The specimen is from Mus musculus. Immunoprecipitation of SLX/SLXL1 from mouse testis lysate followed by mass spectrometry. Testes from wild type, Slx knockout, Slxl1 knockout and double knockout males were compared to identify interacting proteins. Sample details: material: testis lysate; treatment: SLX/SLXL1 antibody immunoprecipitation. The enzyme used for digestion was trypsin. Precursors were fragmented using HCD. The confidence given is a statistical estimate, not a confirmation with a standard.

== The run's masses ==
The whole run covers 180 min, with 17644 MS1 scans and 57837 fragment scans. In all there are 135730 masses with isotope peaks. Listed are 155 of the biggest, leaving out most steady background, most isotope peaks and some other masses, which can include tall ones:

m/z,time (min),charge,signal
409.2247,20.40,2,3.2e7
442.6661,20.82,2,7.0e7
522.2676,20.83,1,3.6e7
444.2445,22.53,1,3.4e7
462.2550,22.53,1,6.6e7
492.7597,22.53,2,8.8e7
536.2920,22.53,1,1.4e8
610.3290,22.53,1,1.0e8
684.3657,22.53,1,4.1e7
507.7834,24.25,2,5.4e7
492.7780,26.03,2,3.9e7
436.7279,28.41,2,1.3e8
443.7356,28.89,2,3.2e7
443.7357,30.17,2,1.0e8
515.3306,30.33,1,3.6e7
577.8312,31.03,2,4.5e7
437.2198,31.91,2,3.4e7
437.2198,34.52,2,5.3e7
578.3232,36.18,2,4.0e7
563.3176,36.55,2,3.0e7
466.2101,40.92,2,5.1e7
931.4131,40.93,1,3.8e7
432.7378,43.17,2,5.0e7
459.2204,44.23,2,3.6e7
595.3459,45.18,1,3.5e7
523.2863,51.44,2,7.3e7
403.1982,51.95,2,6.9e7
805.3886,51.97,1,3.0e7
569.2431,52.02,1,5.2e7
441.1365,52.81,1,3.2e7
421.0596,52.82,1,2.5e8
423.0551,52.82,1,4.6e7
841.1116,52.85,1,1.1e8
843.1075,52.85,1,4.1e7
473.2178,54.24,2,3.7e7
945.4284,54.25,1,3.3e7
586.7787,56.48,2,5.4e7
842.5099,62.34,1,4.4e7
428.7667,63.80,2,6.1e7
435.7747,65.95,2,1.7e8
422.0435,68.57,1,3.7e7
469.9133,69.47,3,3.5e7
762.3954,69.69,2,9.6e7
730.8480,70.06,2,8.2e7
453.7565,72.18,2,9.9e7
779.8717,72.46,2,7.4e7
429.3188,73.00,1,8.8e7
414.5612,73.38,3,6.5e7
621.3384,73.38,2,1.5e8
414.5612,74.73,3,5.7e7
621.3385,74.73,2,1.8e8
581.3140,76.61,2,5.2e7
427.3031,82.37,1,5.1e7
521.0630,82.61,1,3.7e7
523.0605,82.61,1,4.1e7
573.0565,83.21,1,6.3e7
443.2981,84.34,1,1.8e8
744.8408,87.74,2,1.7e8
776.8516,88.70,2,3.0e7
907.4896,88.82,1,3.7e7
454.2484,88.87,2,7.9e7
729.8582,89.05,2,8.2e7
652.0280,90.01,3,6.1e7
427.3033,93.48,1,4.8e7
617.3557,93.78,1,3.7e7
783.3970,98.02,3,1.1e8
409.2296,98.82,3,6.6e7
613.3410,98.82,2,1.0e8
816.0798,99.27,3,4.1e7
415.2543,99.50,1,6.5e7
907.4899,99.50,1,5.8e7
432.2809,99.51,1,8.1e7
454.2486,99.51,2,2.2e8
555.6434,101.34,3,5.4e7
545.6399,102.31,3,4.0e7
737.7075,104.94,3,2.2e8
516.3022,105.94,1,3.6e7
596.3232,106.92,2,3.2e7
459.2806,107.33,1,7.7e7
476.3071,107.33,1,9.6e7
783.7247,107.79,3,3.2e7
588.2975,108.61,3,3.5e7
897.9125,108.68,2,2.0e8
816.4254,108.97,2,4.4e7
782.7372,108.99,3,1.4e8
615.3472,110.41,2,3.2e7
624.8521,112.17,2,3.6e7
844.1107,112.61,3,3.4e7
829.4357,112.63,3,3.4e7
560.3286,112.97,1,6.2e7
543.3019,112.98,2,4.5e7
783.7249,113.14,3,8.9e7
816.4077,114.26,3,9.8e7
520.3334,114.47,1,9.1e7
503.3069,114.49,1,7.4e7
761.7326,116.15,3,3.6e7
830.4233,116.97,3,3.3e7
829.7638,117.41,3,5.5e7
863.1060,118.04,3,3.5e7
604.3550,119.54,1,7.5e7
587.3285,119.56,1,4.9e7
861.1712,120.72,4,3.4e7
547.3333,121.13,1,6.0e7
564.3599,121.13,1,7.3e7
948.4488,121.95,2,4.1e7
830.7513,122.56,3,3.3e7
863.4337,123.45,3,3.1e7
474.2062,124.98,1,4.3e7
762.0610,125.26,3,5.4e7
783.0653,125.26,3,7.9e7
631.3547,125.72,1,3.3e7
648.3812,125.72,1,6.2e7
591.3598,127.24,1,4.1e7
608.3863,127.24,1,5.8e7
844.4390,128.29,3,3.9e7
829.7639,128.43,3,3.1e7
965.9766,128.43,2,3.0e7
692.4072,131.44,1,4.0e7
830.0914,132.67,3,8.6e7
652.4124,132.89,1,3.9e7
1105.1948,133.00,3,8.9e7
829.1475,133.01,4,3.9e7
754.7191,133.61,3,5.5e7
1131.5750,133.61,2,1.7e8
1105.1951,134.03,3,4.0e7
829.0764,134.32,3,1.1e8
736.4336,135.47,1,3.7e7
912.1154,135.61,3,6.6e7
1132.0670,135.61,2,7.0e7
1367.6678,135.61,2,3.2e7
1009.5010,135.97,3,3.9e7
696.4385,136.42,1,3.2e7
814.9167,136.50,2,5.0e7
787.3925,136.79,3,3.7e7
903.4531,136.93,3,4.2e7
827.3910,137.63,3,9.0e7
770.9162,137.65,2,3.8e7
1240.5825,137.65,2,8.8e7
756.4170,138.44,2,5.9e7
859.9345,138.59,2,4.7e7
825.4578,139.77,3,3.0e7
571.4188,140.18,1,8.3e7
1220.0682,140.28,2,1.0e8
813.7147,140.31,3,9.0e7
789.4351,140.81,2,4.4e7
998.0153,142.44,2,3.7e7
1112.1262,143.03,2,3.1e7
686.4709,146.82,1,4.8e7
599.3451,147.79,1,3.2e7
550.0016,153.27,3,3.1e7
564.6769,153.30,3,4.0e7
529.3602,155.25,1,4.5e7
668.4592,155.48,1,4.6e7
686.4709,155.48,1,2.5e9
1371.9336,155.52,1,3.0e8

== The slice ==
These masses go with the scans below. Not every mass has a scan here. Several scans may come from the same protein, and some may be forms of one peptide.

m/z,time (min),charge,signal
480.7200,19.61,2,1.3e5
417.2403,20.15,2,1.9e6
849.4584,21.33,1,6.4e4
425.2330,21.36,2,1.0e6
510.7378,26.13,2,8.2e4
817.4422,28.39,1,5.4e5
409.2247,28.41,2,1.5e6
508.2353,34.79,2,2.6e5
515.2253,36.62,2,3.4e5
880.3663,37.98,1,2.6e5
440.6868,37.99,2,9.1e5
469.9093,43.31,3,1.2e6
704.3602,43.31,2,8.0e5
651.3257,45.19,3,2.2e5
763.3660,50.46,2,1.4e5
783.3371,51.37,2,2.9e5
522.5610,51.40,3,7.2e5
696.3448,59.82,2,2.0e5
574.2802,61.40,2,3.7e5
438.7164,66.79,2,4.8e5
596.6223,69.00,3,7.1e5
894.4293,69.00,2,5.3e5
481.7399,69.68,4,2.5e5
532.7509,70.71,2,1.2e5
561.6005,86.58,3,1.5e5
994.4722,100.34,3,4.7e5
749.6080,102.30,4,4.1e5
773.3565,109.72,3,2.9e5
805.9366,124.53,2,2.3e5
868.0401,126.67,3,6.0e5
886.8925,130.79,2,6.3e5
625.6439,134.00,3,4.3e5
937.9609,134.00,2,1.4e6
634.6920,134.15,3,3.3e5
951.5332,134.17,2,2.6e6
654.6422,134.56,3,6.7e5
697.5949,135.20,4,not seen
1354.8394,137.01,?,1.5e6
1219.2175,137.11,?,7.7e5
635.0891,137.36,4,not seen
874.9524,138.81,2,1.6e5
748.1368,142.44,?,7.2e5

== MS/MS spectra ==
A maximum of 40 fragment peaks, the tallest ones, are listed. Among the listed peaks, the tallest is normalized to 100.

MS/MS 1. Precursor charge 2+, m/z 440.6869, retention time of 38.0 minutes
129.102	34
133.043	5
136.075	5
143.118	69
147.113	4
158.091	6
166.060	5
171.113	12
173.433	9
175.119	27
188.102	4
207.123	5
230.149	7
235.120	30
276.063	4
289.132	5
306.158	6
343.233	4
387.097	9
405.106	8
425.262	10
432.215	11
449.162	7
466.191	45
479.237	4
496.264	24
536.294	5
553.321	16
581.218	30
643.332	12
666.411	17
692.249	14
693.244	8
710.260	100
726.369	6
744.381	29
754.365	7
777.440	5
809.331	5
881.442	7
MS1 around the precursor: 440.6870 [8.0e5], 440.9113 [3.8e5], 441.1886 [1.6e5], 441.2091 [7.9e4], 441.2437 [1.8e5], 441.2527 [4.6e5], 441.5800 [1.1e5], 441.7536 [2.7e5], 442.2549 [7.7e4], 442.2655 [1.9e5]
Interpreted peaks: 133.043 (imm. C(cam)) | 143.118 (a2) | 158.091 (y1-NH3) | 171.113 (b2) | 175.119 (y1) | 276.063 (DC(cam) internal) | 289.132 (y2-NH3) | 306.158 (y2) | 387.097 (EDC(cam)-H2O internal) | 405.106 (EDC(cam) internal) | 449.162 (y3-NH3) | 466.191 (y3) | 581.218 (y4) | 692.249 (y5-H2O) | 710.260 (y5) | 809.331 (y6)
Assignment: AVEDC(cam)MR
Assignment confidence: 99%

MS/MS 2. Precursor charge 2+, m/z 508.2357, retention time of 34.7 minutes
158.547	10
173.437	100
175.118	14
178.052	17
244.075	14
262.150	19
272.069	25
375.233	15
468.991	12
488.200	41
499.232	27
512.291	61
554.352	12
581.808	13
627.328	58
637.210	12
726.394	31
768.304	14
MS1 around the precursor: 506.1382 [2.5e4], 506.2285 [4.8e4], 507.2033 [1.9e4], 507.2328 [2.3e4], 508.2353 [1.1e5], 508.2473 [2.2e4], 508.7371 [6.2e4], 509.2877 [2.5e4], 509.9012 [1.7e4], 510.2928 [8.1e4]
Interpreted peaks: 175.118 (y1) | 262.150 (y2) | 272.069 (b2-H2O) | 375.233 (y3) | 499.232 (precursor-H2O²⁺) | 512.291 (y4) | 627.328 (y5) | 726.394 (y6)
Assignment: EC(cam)VDHLSR
Assignment confidence: 99%

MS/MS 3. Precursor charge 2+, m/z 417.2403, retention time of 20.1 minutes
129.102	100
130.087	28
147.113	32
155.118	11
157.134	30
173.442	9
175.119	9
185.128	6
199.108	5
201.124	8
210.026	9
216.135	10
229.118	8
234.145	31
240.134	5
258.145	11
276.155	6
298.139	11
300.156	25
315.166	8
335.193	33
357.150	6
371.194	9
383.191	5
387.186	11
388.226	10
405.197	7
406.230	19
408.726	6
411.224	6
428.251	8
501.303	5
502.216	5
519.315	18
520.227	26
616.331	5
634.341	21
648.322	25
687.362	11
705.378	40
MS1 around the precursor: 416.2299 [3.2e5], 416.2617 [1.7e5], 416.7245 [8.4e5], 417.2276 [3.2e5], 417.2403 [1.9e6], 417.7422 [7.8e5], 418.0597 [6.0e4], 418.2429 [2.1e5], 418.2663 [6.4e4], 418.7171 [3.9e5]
Interpreted peaks: 129.102 (y1-H2O) | 130.087 (y1-NH3) | 147.113 (y1) | 157.134 (IA-CO internal) | 185.128 (IA internal) | 201.124 (DI-CO internal) | 216.135 (y2-H2O) | 229.118 (DI internal) | 234.145 (y2) | 298.139 (b3-NH3) | 300.156 (ADI internal) | 315.166 (b3) | 335.193 (y3) | 371.194 (ADIA internal) | 406.230 (y4) | 408.726 (precursor-NH3²⁺) | 411.224 (b4-NH3) | 428.251 (b4) | 501.303 (y5-H2O) | 519.315 (y5) | 616.331 (y6-H2O) | 634.341 (y6) | 687.362 (b7) | 705.378 (y7)
Assignment: KADIATSK
Assignment confidence: 99%

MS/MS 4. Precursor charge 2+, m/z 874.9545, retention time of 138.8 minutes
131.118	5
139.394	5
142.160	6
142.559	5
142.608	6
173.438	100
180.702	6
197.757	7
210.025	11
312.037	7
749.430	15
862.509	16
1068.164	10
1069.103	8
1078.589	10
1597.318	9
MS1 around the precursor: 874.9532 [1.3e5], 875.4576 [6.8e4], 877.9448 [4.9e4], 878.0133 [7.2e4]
Interpreted peaks: 749.430 (y7) | 862.509 (y8) | 1078.589 (y10)
Assignment: LQENWTDIGFGILSR
Assignment confidence: 60%
Close rivals: something else 40%

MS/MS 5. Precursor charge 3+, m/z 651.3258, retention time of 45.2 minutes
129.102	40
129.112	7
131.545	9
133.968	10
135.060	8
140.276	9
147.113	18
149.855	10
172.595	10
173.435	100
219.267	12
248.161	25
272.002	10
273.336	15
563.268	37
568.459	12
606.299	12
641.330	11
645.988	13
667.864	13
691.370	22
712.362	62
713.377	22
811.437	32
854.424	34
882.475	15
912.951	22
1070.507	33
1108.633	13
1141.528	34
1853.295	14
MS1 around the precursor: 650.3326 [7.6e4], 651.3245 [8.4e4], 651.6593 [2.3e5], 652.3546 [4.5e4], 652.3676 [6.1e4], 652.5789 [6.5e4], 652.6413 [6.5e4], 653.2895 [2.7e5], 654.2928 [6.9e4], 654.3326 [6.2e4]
Interpreted peaks: 129.102 (y1-H2O) | 147.113 (y1) | 248.161 (y2) | 563.268 (y5) | 641.330 (b6) | 691.370 (y6) | 712.362 (b7) | 811.437 (b8) | 854.424 (y7) | 882.475 (b9) | 1070.507 (y9) | 1141.528 (y10)
Assignment: KPNAETAVASEYKADETK
Assignment confidence: 99%

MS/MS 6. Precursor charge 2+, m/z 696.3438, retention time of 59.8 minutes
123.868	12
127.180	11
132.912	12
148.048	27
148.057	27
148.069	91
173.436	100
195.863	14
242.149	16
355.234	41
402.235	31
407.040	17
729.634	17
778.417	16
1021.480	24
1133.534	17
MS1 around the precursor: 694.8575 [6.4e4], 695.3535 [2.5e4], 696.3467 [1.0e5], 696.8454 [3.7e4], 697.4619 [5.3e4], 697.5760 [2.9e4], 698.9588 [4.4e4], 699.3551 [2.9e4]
Interpreted peaks: 242.149 (b3) | 402.235 (y4) | 778.417 (y7) | 1021.480 (y9)
Assignment: AGIENENYVGPTK
Assignment confidence: 90%

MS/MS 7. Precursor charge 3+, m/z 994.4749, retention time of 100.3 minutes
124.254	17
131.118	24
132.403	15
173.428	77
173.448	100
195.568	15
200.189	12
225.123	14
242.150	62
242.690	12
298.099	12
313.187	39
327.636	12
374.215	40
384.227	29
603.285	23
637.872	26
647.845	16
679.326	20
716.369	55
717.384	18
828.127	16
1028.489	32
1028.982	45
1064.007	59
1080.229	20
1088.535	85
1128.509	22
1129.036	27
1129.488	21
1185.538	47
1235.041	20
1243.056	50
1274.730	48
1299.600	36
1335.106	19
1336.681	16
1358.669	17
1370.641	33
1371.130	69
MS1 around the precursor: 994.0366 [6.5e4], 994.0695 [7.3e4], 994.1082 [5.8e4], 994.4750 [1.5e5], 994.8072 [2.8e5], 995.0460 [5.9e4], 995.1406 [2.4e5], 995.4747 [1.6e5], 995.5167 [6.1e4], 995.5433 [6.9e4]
Interpreted peaks: -
Assignment: none found

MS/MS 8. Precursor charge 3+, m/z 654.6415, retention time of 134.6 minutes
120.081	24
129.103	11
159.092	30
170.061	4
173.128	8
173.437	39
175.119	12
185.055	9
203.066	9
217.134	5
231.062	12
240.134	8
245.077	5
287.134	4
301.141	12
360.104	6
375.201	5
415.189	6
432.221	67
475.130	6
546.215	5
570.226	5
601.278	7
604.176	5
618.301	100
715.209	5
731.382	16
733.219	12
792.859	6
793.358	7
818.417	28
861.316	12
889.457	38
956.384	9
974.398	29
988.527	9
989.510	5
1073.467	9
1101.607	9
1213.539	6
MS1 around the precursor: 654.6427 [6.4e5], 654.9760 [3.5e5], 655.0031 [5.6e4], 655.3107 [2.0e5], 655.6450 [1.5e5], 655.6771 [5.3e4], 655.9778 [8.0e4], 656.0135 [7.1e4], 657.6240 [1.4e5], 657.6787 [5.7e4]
Interpreted peaks: 159.092 (imm. W) | 175.119 (y1) | 203.066 (a2) | 231.062 (b2) | 245.077 (DE internal) | 287.134 (y2-NH3) | 301.141 (y5-NH3²⁺) | 360.104 (b3) | 375.201 (y3) | 432.221 (y4) | 475.130 (b4) | 601.278 (y5-NH3) | 604.176 (b5) | 618.301 (y5) | 715.209 (b6-H2O) | 731.382 (y6) | 733.219 (b6) | 818.417 (y7) | 861.316 (b7) | 889.457 (y8) | 956.384 (b8-H2O) | 974.398 (b8) | 988.527 (y9) | 1073.467 (b9) | 1101.607 (y10)
Assignment: DDEDEEKLVASLWGAER
Assignment confidence: 99%

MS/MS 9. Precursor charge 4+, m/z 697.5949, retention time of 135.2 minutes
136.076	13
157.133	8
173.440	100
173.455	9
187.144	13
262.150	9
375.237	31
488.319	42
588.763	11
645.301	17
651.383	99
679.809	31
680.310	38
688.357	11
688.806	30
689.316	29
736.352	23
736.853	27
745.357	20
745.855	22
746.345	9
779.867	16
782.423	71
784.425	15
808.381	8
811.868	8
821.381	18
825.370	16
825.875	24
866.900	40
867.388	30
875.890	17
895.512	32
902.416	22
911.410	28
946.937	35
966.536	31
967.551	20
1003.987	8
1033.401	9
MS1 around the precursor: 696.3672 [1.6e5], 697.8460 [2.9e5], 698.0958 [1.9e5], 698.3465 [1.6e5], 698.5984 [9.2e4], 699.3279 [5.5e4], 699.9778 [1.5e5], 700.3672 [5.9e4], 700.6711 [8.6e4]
Interpreted peaks: 136.076 (imm. Y) | 187.144 (a2) | 262.150 (y2) | 375.237 (y3) | 488.319 (y4) | 588.763 (b10²⁺) | 645.301 (b11²⁺) | 651.383 (y5) | 679.809 (b12-H2O²⁺) | 680.310 (b12-NH3²⁺) | 688.806 (b12²⁺) | 736.352 (b13-H2O²⁺) | 736.853 (b13-NH3²⁺) | 745.357 (b13²⁺) | 745.855 (b13²⁺ 13C) | 782.423 (y6) | 825.370 (b14²⁺) | 825.875 (b14²⁺ 13C) | 866.900 (b15-H2O²⁺) | 867.388 (b15-NH3²⁺) | 875.890 (b15²⁺) | 895.512 (y7) | 902.416 (b16-H2O²⁺) | 911.410 (b16²⁺) | 946.937 (b17²⁺) | 966.536 (y8)
Assignment: TLDDSQHHQNLSLC(cam)TAALMYILSR
Assignment confidence: 99%

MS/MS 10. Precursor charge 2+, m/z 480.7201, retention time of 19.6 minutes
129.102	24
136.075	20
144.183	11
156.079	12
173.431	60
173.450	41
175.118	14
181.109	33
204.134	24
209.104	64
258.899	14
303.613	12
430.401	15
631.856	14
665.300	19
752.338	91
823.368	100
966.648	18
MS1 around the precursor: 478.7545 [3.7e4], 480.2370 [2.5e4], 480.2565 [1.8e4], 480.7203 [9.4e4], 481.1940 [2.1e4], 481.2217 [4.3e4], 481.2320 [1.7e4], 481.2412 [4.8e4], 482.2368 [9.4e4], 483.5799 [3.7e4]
Interpreted peaks: 175.118 (y1) | 181.109 (a2) | 209.104 (b2) | 665.300 (y6) | 752.338 (y7) | 823.368 (y8)
Assignment: HASMSANSR
Assignment confidence: 99%

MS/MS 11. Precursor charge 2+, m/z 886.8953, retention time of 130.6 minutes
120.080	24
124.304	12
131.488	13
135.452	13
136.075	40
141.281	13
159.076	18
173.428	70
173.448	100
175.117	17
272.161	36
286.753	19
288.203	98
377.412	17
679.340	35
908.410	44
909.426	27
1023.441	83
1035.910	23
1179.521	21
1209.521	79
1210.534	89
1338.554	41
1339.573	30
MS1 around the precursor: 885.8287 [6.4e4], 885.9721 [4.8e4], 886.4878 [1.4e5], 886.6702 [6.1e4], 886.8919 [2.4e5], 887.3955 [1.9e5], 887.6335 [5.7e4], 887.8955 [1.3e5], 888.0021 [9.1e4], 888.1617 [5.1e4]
Interpreted peaks: 120.080 (imm. F) | 136.075 (imm. Y) | 159.076 (b2) | 175.117 (y1) | 272.161 (b3) | 288.203 (y2) | 679.340 (y5) | 908.410 (y7) | 1023.441 (y8) | 1209.521 (y9) | 1210.534 (y9 13C) | 1338.554 (y10)
Assignment: TGLYEWDNDFEDIR
Assignment confidence: 99%

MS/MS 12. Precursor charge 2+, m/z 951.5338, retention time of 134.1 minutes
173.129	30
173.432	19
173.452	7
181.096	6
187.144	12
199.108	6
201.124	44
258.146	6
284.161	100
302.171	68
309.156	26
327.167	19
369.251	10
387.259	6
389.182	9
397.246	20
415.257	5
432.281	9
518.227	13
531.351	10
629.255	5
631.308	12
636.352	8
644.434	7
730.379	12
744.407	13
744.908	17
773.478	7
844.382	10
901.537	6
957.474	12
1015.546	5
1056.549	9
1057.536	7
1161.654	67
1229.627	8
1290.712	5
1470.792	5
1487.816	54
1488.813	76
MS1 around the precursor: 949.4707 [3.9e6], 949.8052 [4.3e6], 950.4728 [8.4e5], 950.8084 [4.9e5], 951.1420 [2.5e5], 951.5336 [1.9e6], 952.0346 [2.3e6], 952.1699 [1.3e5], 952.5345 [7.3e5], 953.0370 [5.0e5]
Interpreted peaks: 173.129 (a2) | 181.096 (PT-H2O internal) | 199.108 (PT internal) | 201.124 (b2) | 284.161 (b3-H2O) | 302.171 (b3) | 309.156 (PTQ-H2O internal) | 327.167 (PTQ internal) | 387.259 (a4) | 389.182 (QPY internal) | 397.246 (b4-H2O) | 415.257 (b4) | 432.281 (y4) | 518.227 (PYQE internal) | 531.351 (y5) | 631.308 (PYQEI internal) | 636.352 (y11-H2O²⁺) | 644.434 (y6) | 730.379 (PYQEIV internal) | 744.407 (y13²⁺) | 744.908 (y13²⁺ 13C) | 773.478 (y7) | 901.537 (y8) | 1161.654 (y10) | 1470.792 (b13) | 1487.816 (y13) | 1488.813 (y13 13C)
Assignment: TVTIPTQPYQEIVTALK
Assignment confidence: 99%

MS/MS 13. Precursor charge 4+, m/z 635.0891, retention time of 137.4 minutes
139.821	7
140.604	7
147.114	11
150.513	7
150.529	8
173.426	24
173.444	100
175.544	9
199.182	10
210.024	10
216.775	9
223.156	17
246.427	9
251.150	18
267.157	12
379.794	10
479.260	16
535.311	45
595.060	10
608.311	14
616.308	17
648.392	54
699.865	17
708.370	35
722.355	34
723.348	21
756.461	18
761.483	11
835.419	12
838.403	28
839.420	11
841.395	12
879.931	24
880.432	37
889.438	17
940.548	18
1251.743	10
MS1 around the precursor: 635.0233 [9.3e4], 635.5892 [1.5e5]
Interpreted peaks: 147.114 (y1) | 223.156 (a2) | 251.150 (b2) | 479.260 (b4) | 535.311 (y5) | 608.311 (b5) | 616.308 (b11²⁺) | 648.392 (y6) | 699.865 (b13-NH3²⁺) | 708.370 (b13²⁺) | 722.355 (b6) | 761.483 (y7) | 835.419 (b7) | 838.403 (b15²⁺) | 879.931 (b16-H2O²⁺) | 880.432 (b16-NH3²⁺)
Assignment: HLDLENITTGHLAMETLLSLTSK
Assignment confidence: 99%

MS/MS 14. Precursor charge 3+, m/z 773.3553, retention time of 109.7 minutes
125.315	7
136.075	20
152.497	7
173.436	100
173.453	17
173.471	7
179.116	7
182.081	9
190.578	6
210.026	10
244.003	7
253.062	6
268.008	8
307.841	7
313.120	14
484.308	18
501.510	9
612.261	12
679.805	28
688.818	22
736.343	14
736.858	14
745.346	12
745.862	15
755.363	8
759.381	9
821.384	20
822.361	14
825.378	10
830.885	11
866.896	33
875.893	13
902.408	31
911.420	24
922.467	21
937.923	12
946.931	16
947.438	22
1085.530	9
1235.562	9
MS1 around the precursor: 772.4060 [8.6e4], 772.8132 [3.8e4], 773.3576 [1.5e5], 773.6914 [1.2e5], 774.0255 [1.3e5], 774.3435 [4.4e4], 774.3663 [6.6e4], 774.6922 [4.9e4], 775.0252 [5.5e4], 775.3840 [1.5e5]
Relative to scan 9, this peptide measures about 469.31 Da lighter. Recurring here: that scan's b12²⁺, b13²⁺, b14²⁺, b15²⁺, b16²⁺ and b17²⁺. Moved by the same mass: that scan's y5 to 182.081 (y1 here), y6 to 313.120 (y2 here).
Interpreted peaks: 136.075 (imm. Y) | 182.081 (y1) | 313.120 (y2) | 679.805 (b12-H2O²⁺) | 688.818 (b12²⁺) | 736.343 (b13-H2O²⁺) | 745.346 (b13²⁺) | 821.384 (y14-NH3²⁺) | 825.378 (b14²⁺) | 866.896 (b15-H2O²⁺) | 875.893 (b15²⁺) | 902.408 (b16-H2O²⁺) | 911.420 (b16²⁺) | 937.923 (b17-H2O²⁺) | 946.931 (b17²⁺) | 947.438 (b17²⁺ 13C)
Assignment: TLDDSQHHQNLSLC(cam)TAALMY
Assignment confidence: 90%

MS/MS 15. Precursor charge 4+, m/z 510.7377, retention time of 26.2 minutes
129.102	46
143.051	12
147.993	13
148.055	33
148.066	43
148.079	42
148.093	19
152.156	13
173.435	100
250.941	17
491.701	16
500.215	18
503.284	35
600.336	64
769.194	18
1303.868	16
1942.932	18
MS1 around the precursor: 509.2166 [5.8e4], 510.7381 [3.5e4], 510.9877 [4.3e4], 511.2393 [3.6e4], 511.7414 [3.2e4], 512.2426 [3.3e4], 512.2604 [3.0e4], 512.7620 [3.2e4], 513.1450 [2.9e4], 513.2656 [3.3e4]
Interpreted peaks: 129.102 (y1-H2O) | 491.701 (b9²⁺) | 503.284 (y5) | 600.336 (y6)
Assignment: GGKDDDEHQQTQTPPTSAK
Assignment confidence: 60%
Close rivals: something else 40%

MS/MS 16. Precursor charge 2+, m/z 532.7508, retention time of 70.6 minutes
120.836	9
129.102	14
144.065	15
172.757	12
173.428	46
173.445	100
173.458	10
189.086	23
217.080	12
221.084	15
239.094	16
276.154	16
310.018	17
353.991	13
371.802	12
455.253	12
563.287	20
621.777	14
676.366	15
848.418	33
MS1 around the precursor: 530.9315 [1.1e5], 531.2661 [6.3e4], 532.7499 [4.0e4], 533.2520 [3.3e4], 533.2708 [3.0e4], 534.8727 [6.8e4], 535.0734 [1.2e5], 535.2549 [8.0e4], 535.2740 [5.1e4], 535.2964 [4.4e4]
Interpreted peaks: 129.102 (y1-H2O) | 189.086 (a2) | 217.080 (b2) | 276.154 (y2) | 563.287 (y5) | 676.366 (y6) | 848.418 (y8)
Assignment: DTGDLGMVEK
Assignment confidence: 90%

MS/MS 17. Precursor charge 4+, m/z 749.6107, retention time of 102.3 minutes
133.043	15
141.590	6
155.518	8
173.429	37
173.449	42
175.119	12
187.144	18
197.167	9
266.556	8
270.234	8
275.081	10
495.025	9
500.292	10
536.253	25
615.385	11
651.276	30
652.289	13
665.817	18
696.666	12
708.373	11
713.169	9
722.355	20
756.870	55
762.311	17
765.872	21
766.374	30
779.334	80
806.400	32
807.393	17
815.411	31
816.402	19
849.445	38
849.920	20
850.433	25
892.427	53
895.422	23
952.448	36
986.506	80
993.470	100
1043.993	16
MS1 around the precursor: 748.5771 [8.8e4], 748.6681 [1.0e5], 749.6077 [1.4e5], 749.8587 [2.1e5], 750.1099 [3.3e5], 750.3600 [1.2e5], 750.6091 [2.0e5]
Interpreted peaks: 133.043 (imm. C(cam)) | 175.119 (y1) | 275.081 (C(cam)N internal) | 536.253 (b4) | 651.276 (y5) | 665.817 (b11²⁺) | 722.355 (b12²⁺) | 756.870 (b13-H2O²⁺) | 762.311 (y6-NH3) | 765.872 (b13²⁺) | 766.374 (b13²⁺ 13C) | 779.334 (y6) | 806.400 (b14-H2O²⁺) | 815.411 (b14²⁺) | 849.445 (b7) | 892.427 (y7) | 895.422 (b15²⁺) | 952.448 (b16²⁺) | 986.506 (b8) | 993.470 (y8) | 1043.993 (b18-NH3²⁺)
Assignment: TRDYTVLHPSC(cam)LSVC(cam)NVTIQDTMER
Assignment confidence: 99%

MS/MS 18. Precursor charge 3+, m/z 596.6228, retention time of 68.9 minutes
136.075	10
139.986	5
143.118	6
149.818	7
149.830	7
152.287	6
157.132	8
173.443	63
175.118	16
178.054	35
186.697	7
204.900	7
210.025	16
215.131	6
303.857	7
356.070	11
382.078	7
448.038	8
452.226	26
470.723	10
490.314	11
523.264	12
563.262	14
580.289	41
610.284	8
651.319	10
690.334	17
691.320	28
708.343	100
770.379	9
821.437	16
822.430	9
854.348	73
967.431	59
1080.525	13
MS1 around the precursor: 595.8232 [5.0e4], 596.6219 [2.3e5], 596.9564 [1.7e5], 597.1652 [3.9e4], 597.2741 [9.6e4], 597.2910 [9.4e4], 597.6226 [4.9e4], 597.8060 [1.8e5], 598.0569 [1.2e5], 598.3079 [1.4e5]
Interpreted peaks: 136.075 (imm. Y) | 157.132 (a2) | 175.118 (y1) | 452.226 (y3) | 563.262 (y4-NH3) | 580.289 (y4) | 610.284 (b5) | 691.320 (y5-NH3) | 708.343 (y5) | 821.437 (y6) | 854.348 (b7) | 967.431 (b8) | 1080.525 (b9)
Assignment: ALQHC(cam)EDLIQQYNR
Assignment confidence: 99%

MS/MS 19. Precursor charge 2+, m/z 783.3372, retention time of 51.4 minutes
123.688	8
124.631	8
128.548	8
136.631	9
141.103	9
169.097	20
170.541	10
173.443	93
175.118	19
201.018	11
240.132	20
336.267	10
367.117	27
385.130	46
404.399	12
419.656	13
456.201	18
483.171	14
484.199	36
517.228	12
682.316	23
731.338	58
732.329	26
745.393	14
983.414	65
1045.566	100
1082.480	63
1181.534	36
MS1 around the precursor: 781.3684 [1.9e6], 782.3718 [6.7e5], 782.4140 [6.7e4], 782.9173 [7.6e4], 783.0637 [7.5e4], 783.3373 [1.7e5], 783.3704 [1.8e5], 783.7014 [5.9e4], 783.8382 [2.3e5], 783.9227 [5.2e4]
Interpreted peaks: 175.118 (y1) | 367.117 (b3-H2O) | 385.130 (b3) | 456.201 (a4) | 484.199 (b4) | 682.316 (y6) | 983.414 (y9) | 1082.480 (y10) | 1181.534 (y11)
Assignment: C(cam)SHVVGEDSFASDR
Assignment confidence: 90%

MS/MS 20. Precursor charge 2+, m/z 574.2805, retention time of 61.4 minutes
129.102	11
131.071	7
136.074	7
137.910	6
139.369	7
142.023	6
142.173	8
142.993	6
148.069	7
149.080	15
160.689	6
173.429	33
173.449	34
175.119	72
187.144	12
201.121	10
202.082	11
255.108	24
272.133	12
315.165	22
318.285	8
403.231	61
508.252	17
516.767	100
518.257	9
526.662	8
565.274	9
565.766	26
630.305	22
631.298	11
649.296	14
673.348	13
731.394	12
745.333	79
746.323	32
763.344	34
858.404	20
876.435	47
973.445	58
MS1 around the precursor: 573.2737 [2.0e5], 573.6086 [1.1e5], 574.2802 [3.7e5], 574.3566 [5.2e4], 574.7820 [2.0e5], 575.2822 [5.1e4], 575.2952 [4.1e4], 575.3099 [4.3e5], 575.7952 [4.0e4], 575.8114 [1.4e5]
Interpreted peaks: 175.119 (y1) | 255.108 (b2-NH3) | 272.133 (b2) | 403.231 (y3) | 508.252 (y8-NH3²⁺) | 516.767 (y8²⁺) | 518.257 (y4) | 565.274 (precursor-H2O²⁺) | 565.766 (precursor-NH3²⁺) | 630.305 (b5) | 649.296 (y5) | 745.333 (b6) | 746.323 (y6-NH3) | 763.344 (y6) | 876.435 (y7) | 973.445 (b8)
Assignment: DRLNMDLDR
Assignment confidence: 99%

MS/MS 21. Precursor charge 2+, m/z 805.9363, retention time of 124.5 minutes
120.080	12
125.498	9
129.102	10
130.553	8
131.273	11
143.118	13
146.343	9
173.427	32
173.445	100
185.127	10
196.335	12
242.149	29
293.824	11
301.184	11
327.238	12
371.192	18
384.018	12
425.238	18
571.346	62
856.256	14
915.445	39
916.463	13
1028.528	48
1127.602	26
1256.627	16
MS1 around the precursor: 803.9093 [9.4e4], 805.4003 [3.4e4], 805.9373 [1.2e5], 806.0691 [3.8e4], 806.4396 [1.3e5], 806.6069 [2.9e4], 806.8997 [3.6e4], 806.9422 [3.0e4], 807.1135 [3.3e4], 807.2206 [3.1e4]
Interpreted peaks: 129.102 (y1-H2O) | 185.127 (b2) | 242.149 (b3) | 371.192 (AGLE internal) | 425.238 (PDLV internal) | 571.346 (y5) | 915.445 (y8) | 1028.528 (y9) | 1127.602 (y10) | 1256.627 (y11)
Assignment: LAGLEVLNDDPDLVK
Assignment confidence: 99%

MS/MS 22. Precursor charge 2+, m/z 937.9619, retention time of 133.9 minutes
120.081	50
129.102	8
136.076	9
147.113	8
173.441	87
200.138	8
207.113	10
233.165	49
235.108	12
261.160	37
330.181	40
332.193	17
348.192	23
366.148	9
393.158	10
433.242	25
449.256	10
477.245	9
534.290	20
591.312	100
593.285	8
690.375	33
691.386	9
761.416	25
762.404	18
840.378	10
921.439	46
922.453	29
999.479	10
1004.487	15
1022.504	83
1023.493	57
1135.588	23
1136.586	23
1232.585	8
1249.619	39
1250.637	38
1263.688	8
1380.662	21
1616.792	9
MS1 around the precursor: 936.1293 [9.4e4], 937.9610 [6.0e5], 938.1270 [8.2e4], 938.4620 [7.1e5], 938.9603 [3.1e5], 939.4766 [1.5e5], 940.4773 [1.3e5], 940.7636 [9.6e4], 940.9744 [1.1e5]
Interpreted peaks: 120.081 (imm. F) | 129.102 (y1-H2O) | 147.113 (y1) | 207.113 (SF-CO internal) | 233.165 (a2) | 235.108 (SF internal) | 261.160 (b2) | 330.181 (b3-H2O) | 332.193 (y3) | 348.192 (b3) | 366.148 (SFM internal) | 393.158 (FMN internal) | 433.242 (y4) | 477.245 (b4-H2O) | 534.290 (y5) | 591.312 (y6) | 690.375 (y7) | 761.416 (y8) | 921.439 (y9) | 1004.487 (y10-H2O) | 1022.504 (y10) | 1135.588 (y11) | 1136.586 (y11 13C) | 1232.585 (y12-NH3) | 1249.619 (y12) | 1380.662 (y13)
Assignment: FLSFMNLTC(cam)AVGTTGQK
Assignment confidence: 99%

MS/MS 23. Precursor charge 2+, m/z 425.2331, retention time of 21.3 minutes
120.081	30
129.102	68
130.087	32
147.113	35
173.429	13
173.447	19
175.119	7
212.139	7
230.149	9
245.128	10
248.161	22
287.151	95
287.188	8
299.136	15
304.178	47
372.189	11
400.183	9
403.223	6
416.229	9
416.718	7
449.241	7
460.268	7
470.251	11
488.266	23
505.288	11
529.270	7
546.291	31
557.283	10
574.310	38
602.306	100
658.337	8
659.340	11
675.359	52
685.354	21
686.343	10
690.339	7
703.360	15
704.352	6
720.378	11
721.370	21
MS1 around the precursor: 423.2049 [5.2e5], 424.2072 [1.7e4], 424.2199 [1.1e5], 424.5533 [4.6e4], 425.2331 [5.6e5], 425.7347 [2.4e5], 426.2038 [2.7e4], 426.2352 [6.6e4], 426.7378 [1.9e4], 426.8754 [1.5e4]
Interpreted peaks: 120.081 (imm. F) | 129.102 (y1-H2O) | 130.087 (y1-NH3) | 147.113 (y1) | 230.149 (y2-H2O) | 248.161 (y2) | 287.151 (b2-NH3) | 299.136 (PSN internal) | 304.178 (b2) | 400.183 (PSNT internal) | 416.229 (precursor-H2O²⁺) | 416.718 (precursor-NH3²⁺) | 449.241 (y4) | 460.268 (a4) | 470.251 (b4-H2O) | 488.266 (b4) | 529.270 (y5-NH3) | 546.291 (y5) | 574.310 (a5) | 602.306 (b5) | 675.359 (a6) | 685.354 (b6-H2O) | 703.360 (b6)
Assignment: FRPSNTK
Assignment confidence: 98%

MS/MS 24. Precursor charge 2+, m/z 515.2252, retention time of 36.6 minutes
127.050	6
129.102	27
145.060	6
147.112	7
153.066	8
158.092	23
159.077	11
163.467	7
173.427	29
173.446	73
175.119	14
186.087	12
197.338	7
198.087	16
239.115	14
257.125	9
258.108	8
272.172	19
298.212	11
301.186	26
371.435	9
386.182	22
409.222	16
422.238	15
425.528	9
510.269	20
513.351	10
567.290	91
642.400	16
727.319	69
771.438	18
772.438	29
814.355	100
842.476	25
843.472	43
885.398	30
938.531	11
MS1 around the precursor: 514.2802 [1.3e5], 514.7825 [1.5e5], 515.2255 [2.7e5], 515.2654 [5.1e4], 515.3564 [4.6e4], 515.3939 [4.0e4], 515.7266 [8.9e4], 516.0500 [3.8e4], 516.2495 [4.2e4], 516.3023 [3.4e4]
Interpreted peaks: 127.050 (b2-H2O) | 145.060 (b2) | 158.092 (y1-NH3) | 159.077 (SA internal) | 175.119 (y1) | 198.087 (b3-H2O) | 409.222 (y3) | 510.269 (y4) | 567.290 (y5) | 727.319 (y6) | 814.355 (y7) | 885.398 (y8)
Assignment: GSASC(cam)GTSFR
Assignment confidence: 99%
Likely interfering peptide: NAAEELKPR, charge 2, m/z 514.28; its peaks: 186.087 (b2) | 257.125 (b3) | 272.172 (y2) | 513.351 (y4) | 642.400 (y5) | 771.438 (y6) | 842.476 (y7)

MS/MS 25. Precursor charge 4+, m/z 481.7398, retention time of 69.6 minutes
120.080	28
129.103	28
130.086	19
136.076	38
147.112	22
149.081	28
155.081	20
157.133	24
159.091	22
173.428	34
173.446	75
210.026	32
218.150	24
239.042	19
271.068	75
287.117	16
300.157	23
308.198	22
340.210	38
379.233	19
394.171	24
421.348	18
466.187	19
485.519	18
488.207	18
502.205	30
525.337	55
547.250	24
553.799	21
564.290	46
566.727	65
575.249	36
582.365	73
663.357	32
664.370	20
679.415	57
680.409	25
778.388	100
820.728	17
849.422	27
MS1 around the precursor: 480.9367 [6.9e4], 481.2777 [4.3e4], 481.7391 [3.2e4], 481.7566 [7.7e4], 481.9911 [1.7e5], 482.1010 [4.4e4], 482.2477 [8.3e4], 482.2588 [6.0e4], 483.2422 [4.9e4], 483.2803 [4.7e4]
Interpreted peaks: 129.103 (y1-H2O) | 130.086 (y1-NH3) | 147.112 (y1) | 159.091 (imm. W) | 218.150 (y2) | 308.198 (PPI internal) | 340.210 (y7²⁺) | 379.233 (PPIA internal) | 394.171 (b6²⁺) | 502.205 (b8²⁺) | 525.337 (y5) | 547.250 (a4) | 566.727 (b9²⁺) | 575.249 (b4) | 582.365 (y6) | 679.415 (y7)
Assignment: HWNHPDSEELPGPPIAK
Assignment confidence: 99%

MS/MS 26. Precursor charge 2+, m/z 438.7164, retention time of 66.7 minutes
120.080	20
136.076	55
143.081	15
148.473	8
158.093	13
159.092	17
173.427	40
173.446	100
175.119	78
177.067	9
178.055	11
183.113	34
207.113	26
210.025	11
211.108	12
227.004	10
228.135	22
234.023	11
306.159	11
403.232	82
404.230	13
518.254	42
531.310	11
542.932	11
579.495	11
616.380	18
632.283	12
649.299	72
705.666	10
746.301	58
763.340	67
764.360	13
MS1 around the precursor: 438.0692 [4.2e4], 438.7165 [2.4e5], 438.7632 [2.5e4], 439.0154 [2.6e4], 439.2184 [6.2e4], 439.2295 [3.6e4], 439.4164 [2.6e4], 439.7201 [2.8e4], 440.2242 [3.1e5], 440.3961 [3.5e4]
Relative to scan 20, the neutral mass is about 271.13 Da lighter. Shared peaks include scan 20's y1, y3, y4, y5 and y6.
Interpreted peaks: 158.093 (y1-NH3) | 175.119 (y1) | 211.108 (b2-NH3) | 228.135 (b2) | 403.232 (y3) | 518.254 (y4) | 632.283 (y5-NH3) | 649.299 (y5) | 763.340 (y6)
Assignment: LNMDLDR
Assignment confidence: 99%

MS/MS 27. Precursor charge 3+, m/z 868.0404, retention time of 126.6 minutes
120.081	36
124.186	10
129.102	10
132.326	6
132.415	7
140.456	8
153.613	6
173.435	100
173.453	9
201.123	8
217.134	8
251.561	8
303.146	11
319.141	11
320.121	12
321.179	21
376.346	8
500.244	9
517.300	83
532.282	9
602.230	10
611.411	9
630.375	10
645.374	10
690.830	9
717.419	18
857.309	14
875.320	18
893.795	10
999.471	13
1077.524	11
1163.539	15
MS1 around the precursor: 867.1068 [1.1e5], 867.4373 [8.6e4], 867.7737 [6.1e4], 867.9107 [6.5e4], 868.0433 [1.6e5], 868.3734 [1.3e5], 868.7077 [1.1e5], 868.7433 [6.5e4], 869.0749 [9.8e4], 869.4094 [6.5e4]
Interpreted peaks: 120.081 (imm. F) | 129.102 (y1-H2O) | 201.123 (a2) | 321.179 (y3) | 517.300 (y5) | 602.230 (b5) | 630.375 (y6) | 717.419 (y7) | 857.309 (b8-H2O) | 875.320 (b8) | 1163.539 (y11)
Assignment: VEEEDTGDPFGFDSDDESLPVSSK selected as M+1
Assignment confidence: 90%

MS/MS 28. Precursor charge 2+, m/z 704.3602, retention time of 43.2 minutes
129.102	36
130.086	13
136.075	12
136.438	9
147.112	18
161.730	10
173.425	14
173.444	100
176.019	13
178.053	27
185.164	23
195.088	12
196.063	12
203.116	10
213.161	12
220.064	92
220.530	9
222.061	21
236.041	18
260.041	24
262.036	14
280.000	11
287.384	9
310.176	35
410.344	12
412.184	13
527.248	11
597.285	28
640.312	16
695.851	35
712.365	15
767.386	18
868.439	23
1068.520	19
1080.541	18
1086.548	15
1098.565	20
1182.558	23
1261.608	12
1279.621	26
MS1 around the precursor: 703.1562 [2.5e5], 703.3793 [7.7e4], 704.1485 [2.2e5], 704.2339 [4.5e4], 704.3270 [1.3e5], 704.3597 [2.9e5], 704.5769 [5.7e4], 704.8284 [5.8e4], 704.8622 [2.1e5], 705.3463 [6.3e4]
Against scan 5, this peptide measures about 544.25 Da lighter. Recurring here: that scan's b7 and y1. Shifted by that mass: scan 5's y7 to 310.176 (y2 here), y10 to 597.285 (y5 here).
Interpreted peaks: 129.102 (y1-H2O) | 130.086 (y1-NH3) | 136.075 (imm. Y) | 147.112 (y1) | 310.176 (y2) | 412.184 (PNAE internal) | 597.285 (y5) | 640.312 (y12²⁺) | 695.851 (precursor-NH3²⁺) | 712.365 (b7) | 767.386 (y7) | 868.439 (y8) | 1068.520 (y10) | 1080.541 (b11-H2O) | 1182.558 (y11) | 1261.608 (b12) | 1279.621 (y12)
Assignment: KPNAETAVASEYK
Assignment confidence: 99%

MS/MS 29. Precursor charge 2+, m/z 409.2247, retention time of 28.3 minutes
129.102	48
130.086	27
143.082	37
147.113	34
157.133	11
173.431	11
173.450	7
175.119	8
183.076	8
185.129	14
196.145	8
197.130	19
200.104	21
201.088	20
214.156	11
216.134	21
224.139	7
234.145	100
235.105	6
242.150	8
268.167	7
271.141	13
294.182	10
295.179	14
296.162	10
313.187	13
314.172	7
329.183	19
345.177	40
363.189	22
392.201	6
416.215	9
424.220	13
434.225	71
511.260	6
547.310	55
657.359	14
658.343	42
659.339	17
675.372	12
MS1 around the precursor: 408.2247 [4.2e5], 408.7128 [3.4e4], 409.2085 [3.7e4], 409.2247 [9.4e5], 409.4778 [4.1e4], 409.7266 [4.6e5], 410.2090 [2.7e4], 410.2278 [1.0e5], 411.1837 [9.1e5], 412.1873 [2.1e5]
Interpreted peaks: 129.102 (y1-H2O) | 130.086 (y1-NH3) | 143.082 (b2) | 147.113 (y1) | 157.133 (LA-CO internal) | 183.076 (AE-H2O internal) | 185.129 (LA internal) | 200.104 (AQ internal) | 201.088 (AE internal) | 214.156 (QL-CO internal) | 216.134 (y2-H2O) | 234.145 (y2) | 242.150 (QL internal) | 271.141 (b3) | 296.162 (LAE-H2O internal) | 313.187 (AQL internal) | 314.172 (LAE internal) | 329.183 (y6-H2O²⁺) | 345.177 (y3-H2O) | 363.189 (y3) | 416.215 (y4-H2O) | 434.225 (y4) | 547.310 (y5) | 657.359 (y6-H2O) | 658.343 (y6-NH3) | 675.372 (y6)
Assignment: AAQLAESK
Assignment confidence: 99%

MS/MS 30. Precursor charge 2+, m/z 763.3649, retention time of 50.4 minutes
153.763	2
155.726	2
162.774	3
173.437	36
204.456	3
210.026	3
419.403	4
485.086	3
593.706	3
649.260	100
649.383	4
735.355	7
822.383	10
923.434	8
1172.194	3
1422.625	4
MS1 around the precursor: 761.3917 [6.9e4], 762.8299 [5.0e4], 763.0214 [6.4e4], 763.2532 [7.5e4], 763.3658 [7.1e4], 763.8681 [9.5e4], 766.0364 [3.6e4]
Interpreted peaks: 735.355 (y7) | 822.383 (y8) | 923.434 (y9)
Assignment: VSDTSLTSPSTSESK
Assignment confidence: 60%
Close rivals: something else 40%

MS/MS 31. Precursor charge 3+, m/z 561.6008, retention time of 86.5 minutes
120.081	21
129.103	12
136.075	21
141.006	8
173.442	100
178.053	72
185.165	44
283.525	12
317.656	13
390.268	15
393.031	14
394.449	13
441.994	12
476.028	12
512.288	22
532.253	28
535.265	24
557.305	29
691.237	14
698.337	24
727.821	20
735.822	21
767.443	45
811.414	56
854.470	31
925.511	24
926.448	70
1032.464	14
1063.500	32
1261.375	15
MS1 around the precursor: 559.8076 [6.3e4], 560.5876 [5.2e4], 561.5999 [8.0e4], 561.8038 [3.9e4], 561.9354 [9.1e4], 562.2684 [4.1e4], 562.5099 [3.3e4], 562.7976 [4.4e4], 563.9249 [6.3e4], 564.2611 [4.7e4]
Interpreted peaks: 136.075 (imm. Y) | 185.165 (a2) | 532.253 (y8²⁺) | 535.265 (y4) | 698.337 (y5) | 735.822 (y11²⁺) | 811.414 (y6) | 926.448 (y7) | 1063.500 (y8)
Assignment: IVEDYHDLYTMQR
Assignment confidence: 99%
Likely interfering peptide: VPASPLPGLDR, charge 2, m/z 561.32; its peaks: 557.305 (y5) | 767.443 (y7) | 854.470 (y8) | 925.511 (y9)

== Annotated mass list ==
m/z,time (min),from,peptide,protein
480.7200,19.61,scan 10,HASMSANSR,Tdrd7
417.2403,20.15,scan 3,KADIATSK,Wapl
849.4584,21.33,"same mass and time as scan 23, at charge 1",FRPSNTK,Wapl
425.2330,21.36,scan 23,FRPSNTK,Wapl
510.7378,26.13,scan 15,GGKDDDEHQQTQTPPTSAK (uncertain),"Axdnd1, if the peptide is right"
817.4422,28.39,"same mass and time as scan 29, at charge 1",AAQLAESK,Wapl
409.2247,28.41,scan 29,AAQLAESK,Wapl
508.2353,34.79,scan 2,EC(cam)VDHLSR,Wapl
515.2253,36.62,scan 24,GSASC(cam)GTSFR,Wapl
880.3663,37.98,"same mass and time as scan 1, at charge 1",AVEDC(cam)MR,Wapl
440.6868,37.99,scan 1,AVEDC(cam)MR,Wapl
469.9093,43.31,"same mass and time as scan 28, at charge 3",KPNAETAVASEYK,Wapl
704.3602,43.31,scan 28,KPNAETAVASEYK,Wapl
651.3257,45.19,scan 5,KPNAETAVASEYKADETK,Wapl
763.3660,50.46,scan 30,VSDTSLTSPSTSESK (uncertain),"Axdnd1, if the peptide is right"
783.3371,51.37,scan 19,C(cam)SHVVGEDSFASDR,Wapl
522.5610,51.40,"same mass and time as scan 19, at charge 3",C(cam)SHVVGEDSFASDR,Wapl
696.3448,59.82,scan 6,AGIENENYVGPTK,Axdnd1
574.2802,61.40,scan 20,DRLNMDLDR,Wapl
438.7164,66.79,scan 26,LNMDLDR,Wapl
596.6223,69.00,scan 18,ALQHC(cam)EDLIQQYNR,Wapl
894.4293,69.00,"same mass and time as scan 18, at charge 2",ALQHC(cam)EDLIQQYNR,Wapl
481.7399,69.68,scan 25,HWNHPDSEELPGPPIAK,Wapl
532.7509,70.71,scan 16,DTGDLGMVEK,Axdnd1
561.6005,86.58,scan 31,IVEDYHDLYTMQR,Axdnd1
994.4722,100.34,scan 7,no label,-
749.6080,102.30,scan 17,TRDYTVLHPSC(cam)LSVC(cam)NVTIQDTMER,Wapl
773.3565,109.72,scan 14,TLDDSQHHQNLSLC(cam)TAALMY,Wapl
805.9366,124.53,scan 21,LAGLEVLNDDPDLVK,Tdrd7
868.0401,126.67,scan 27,VEEEDTGDPFGFDSDDESLPVSSK selected as M+1,Wapl
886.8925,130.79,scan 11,TGLYEWDNDFEDIR,Wapl
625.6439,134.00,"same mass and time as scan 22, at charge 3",FLSFMNLTC(cam)AVGTTGQK,Wapl
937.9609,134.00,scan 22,FLSFMNLTC(cam)AVGTTGQK,Wapl
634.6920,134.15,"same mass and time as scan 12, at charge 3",TVTIPTQPYQEIVTALK,Wapl
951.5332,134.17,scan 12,TVTIPTQPYQEIVTALK,Wapl
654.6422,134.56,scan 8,DDEDEEKLVASLWGAER,Wapl
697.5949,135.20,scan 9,TLDDSQHHQNLSLC(cam)TAALMYILSR,Wapl
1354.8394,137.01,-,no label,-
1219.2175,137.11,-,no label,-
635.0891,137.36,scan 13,HLDLENITTGHLAMETLLSLTSK,Wapl
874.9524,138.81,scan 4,LQENWTDIGFGILSR (uncertain),"Axdnd1, if the peptide is right"
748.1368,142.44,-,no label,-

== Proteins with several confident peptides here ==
- Scans 1, 2, 3, 5, 8, 9, 11, 12, 13, 14, 17, 18, 19, 20, 22, 23, 24, 25, 26, 27, 28 and 29: 22 peptides of Wings apart-like protein homolog (Wapl, Q65Z40). These scans cover residues 64-87, 119-132, 193-210, 239-252, 348-357, 363-387, 409-416, 421-427, 568-584, 617-633, 715-747, 792-814, 839-863, 897-910, 935-941, 1056-1063 and 1172-1188 of its 1200 residues.
- Scans 6, 16 and 31: 3 peptides of Axonemal dynein light chain domain-containing protein 1 (Axdnd1, Q3UZ57). These scans cover residues 232-244, 368-380 and 442-451 of its 1111 residues. Scans 4, 15 and 30 may belong here too.
- Scans 10 and 21: 2 peptides of Tudor domain-containing protein 7 (Tdrd7, Q8K1H1). These scans cover residues 169-177 and 567-581 of its 1086 residues.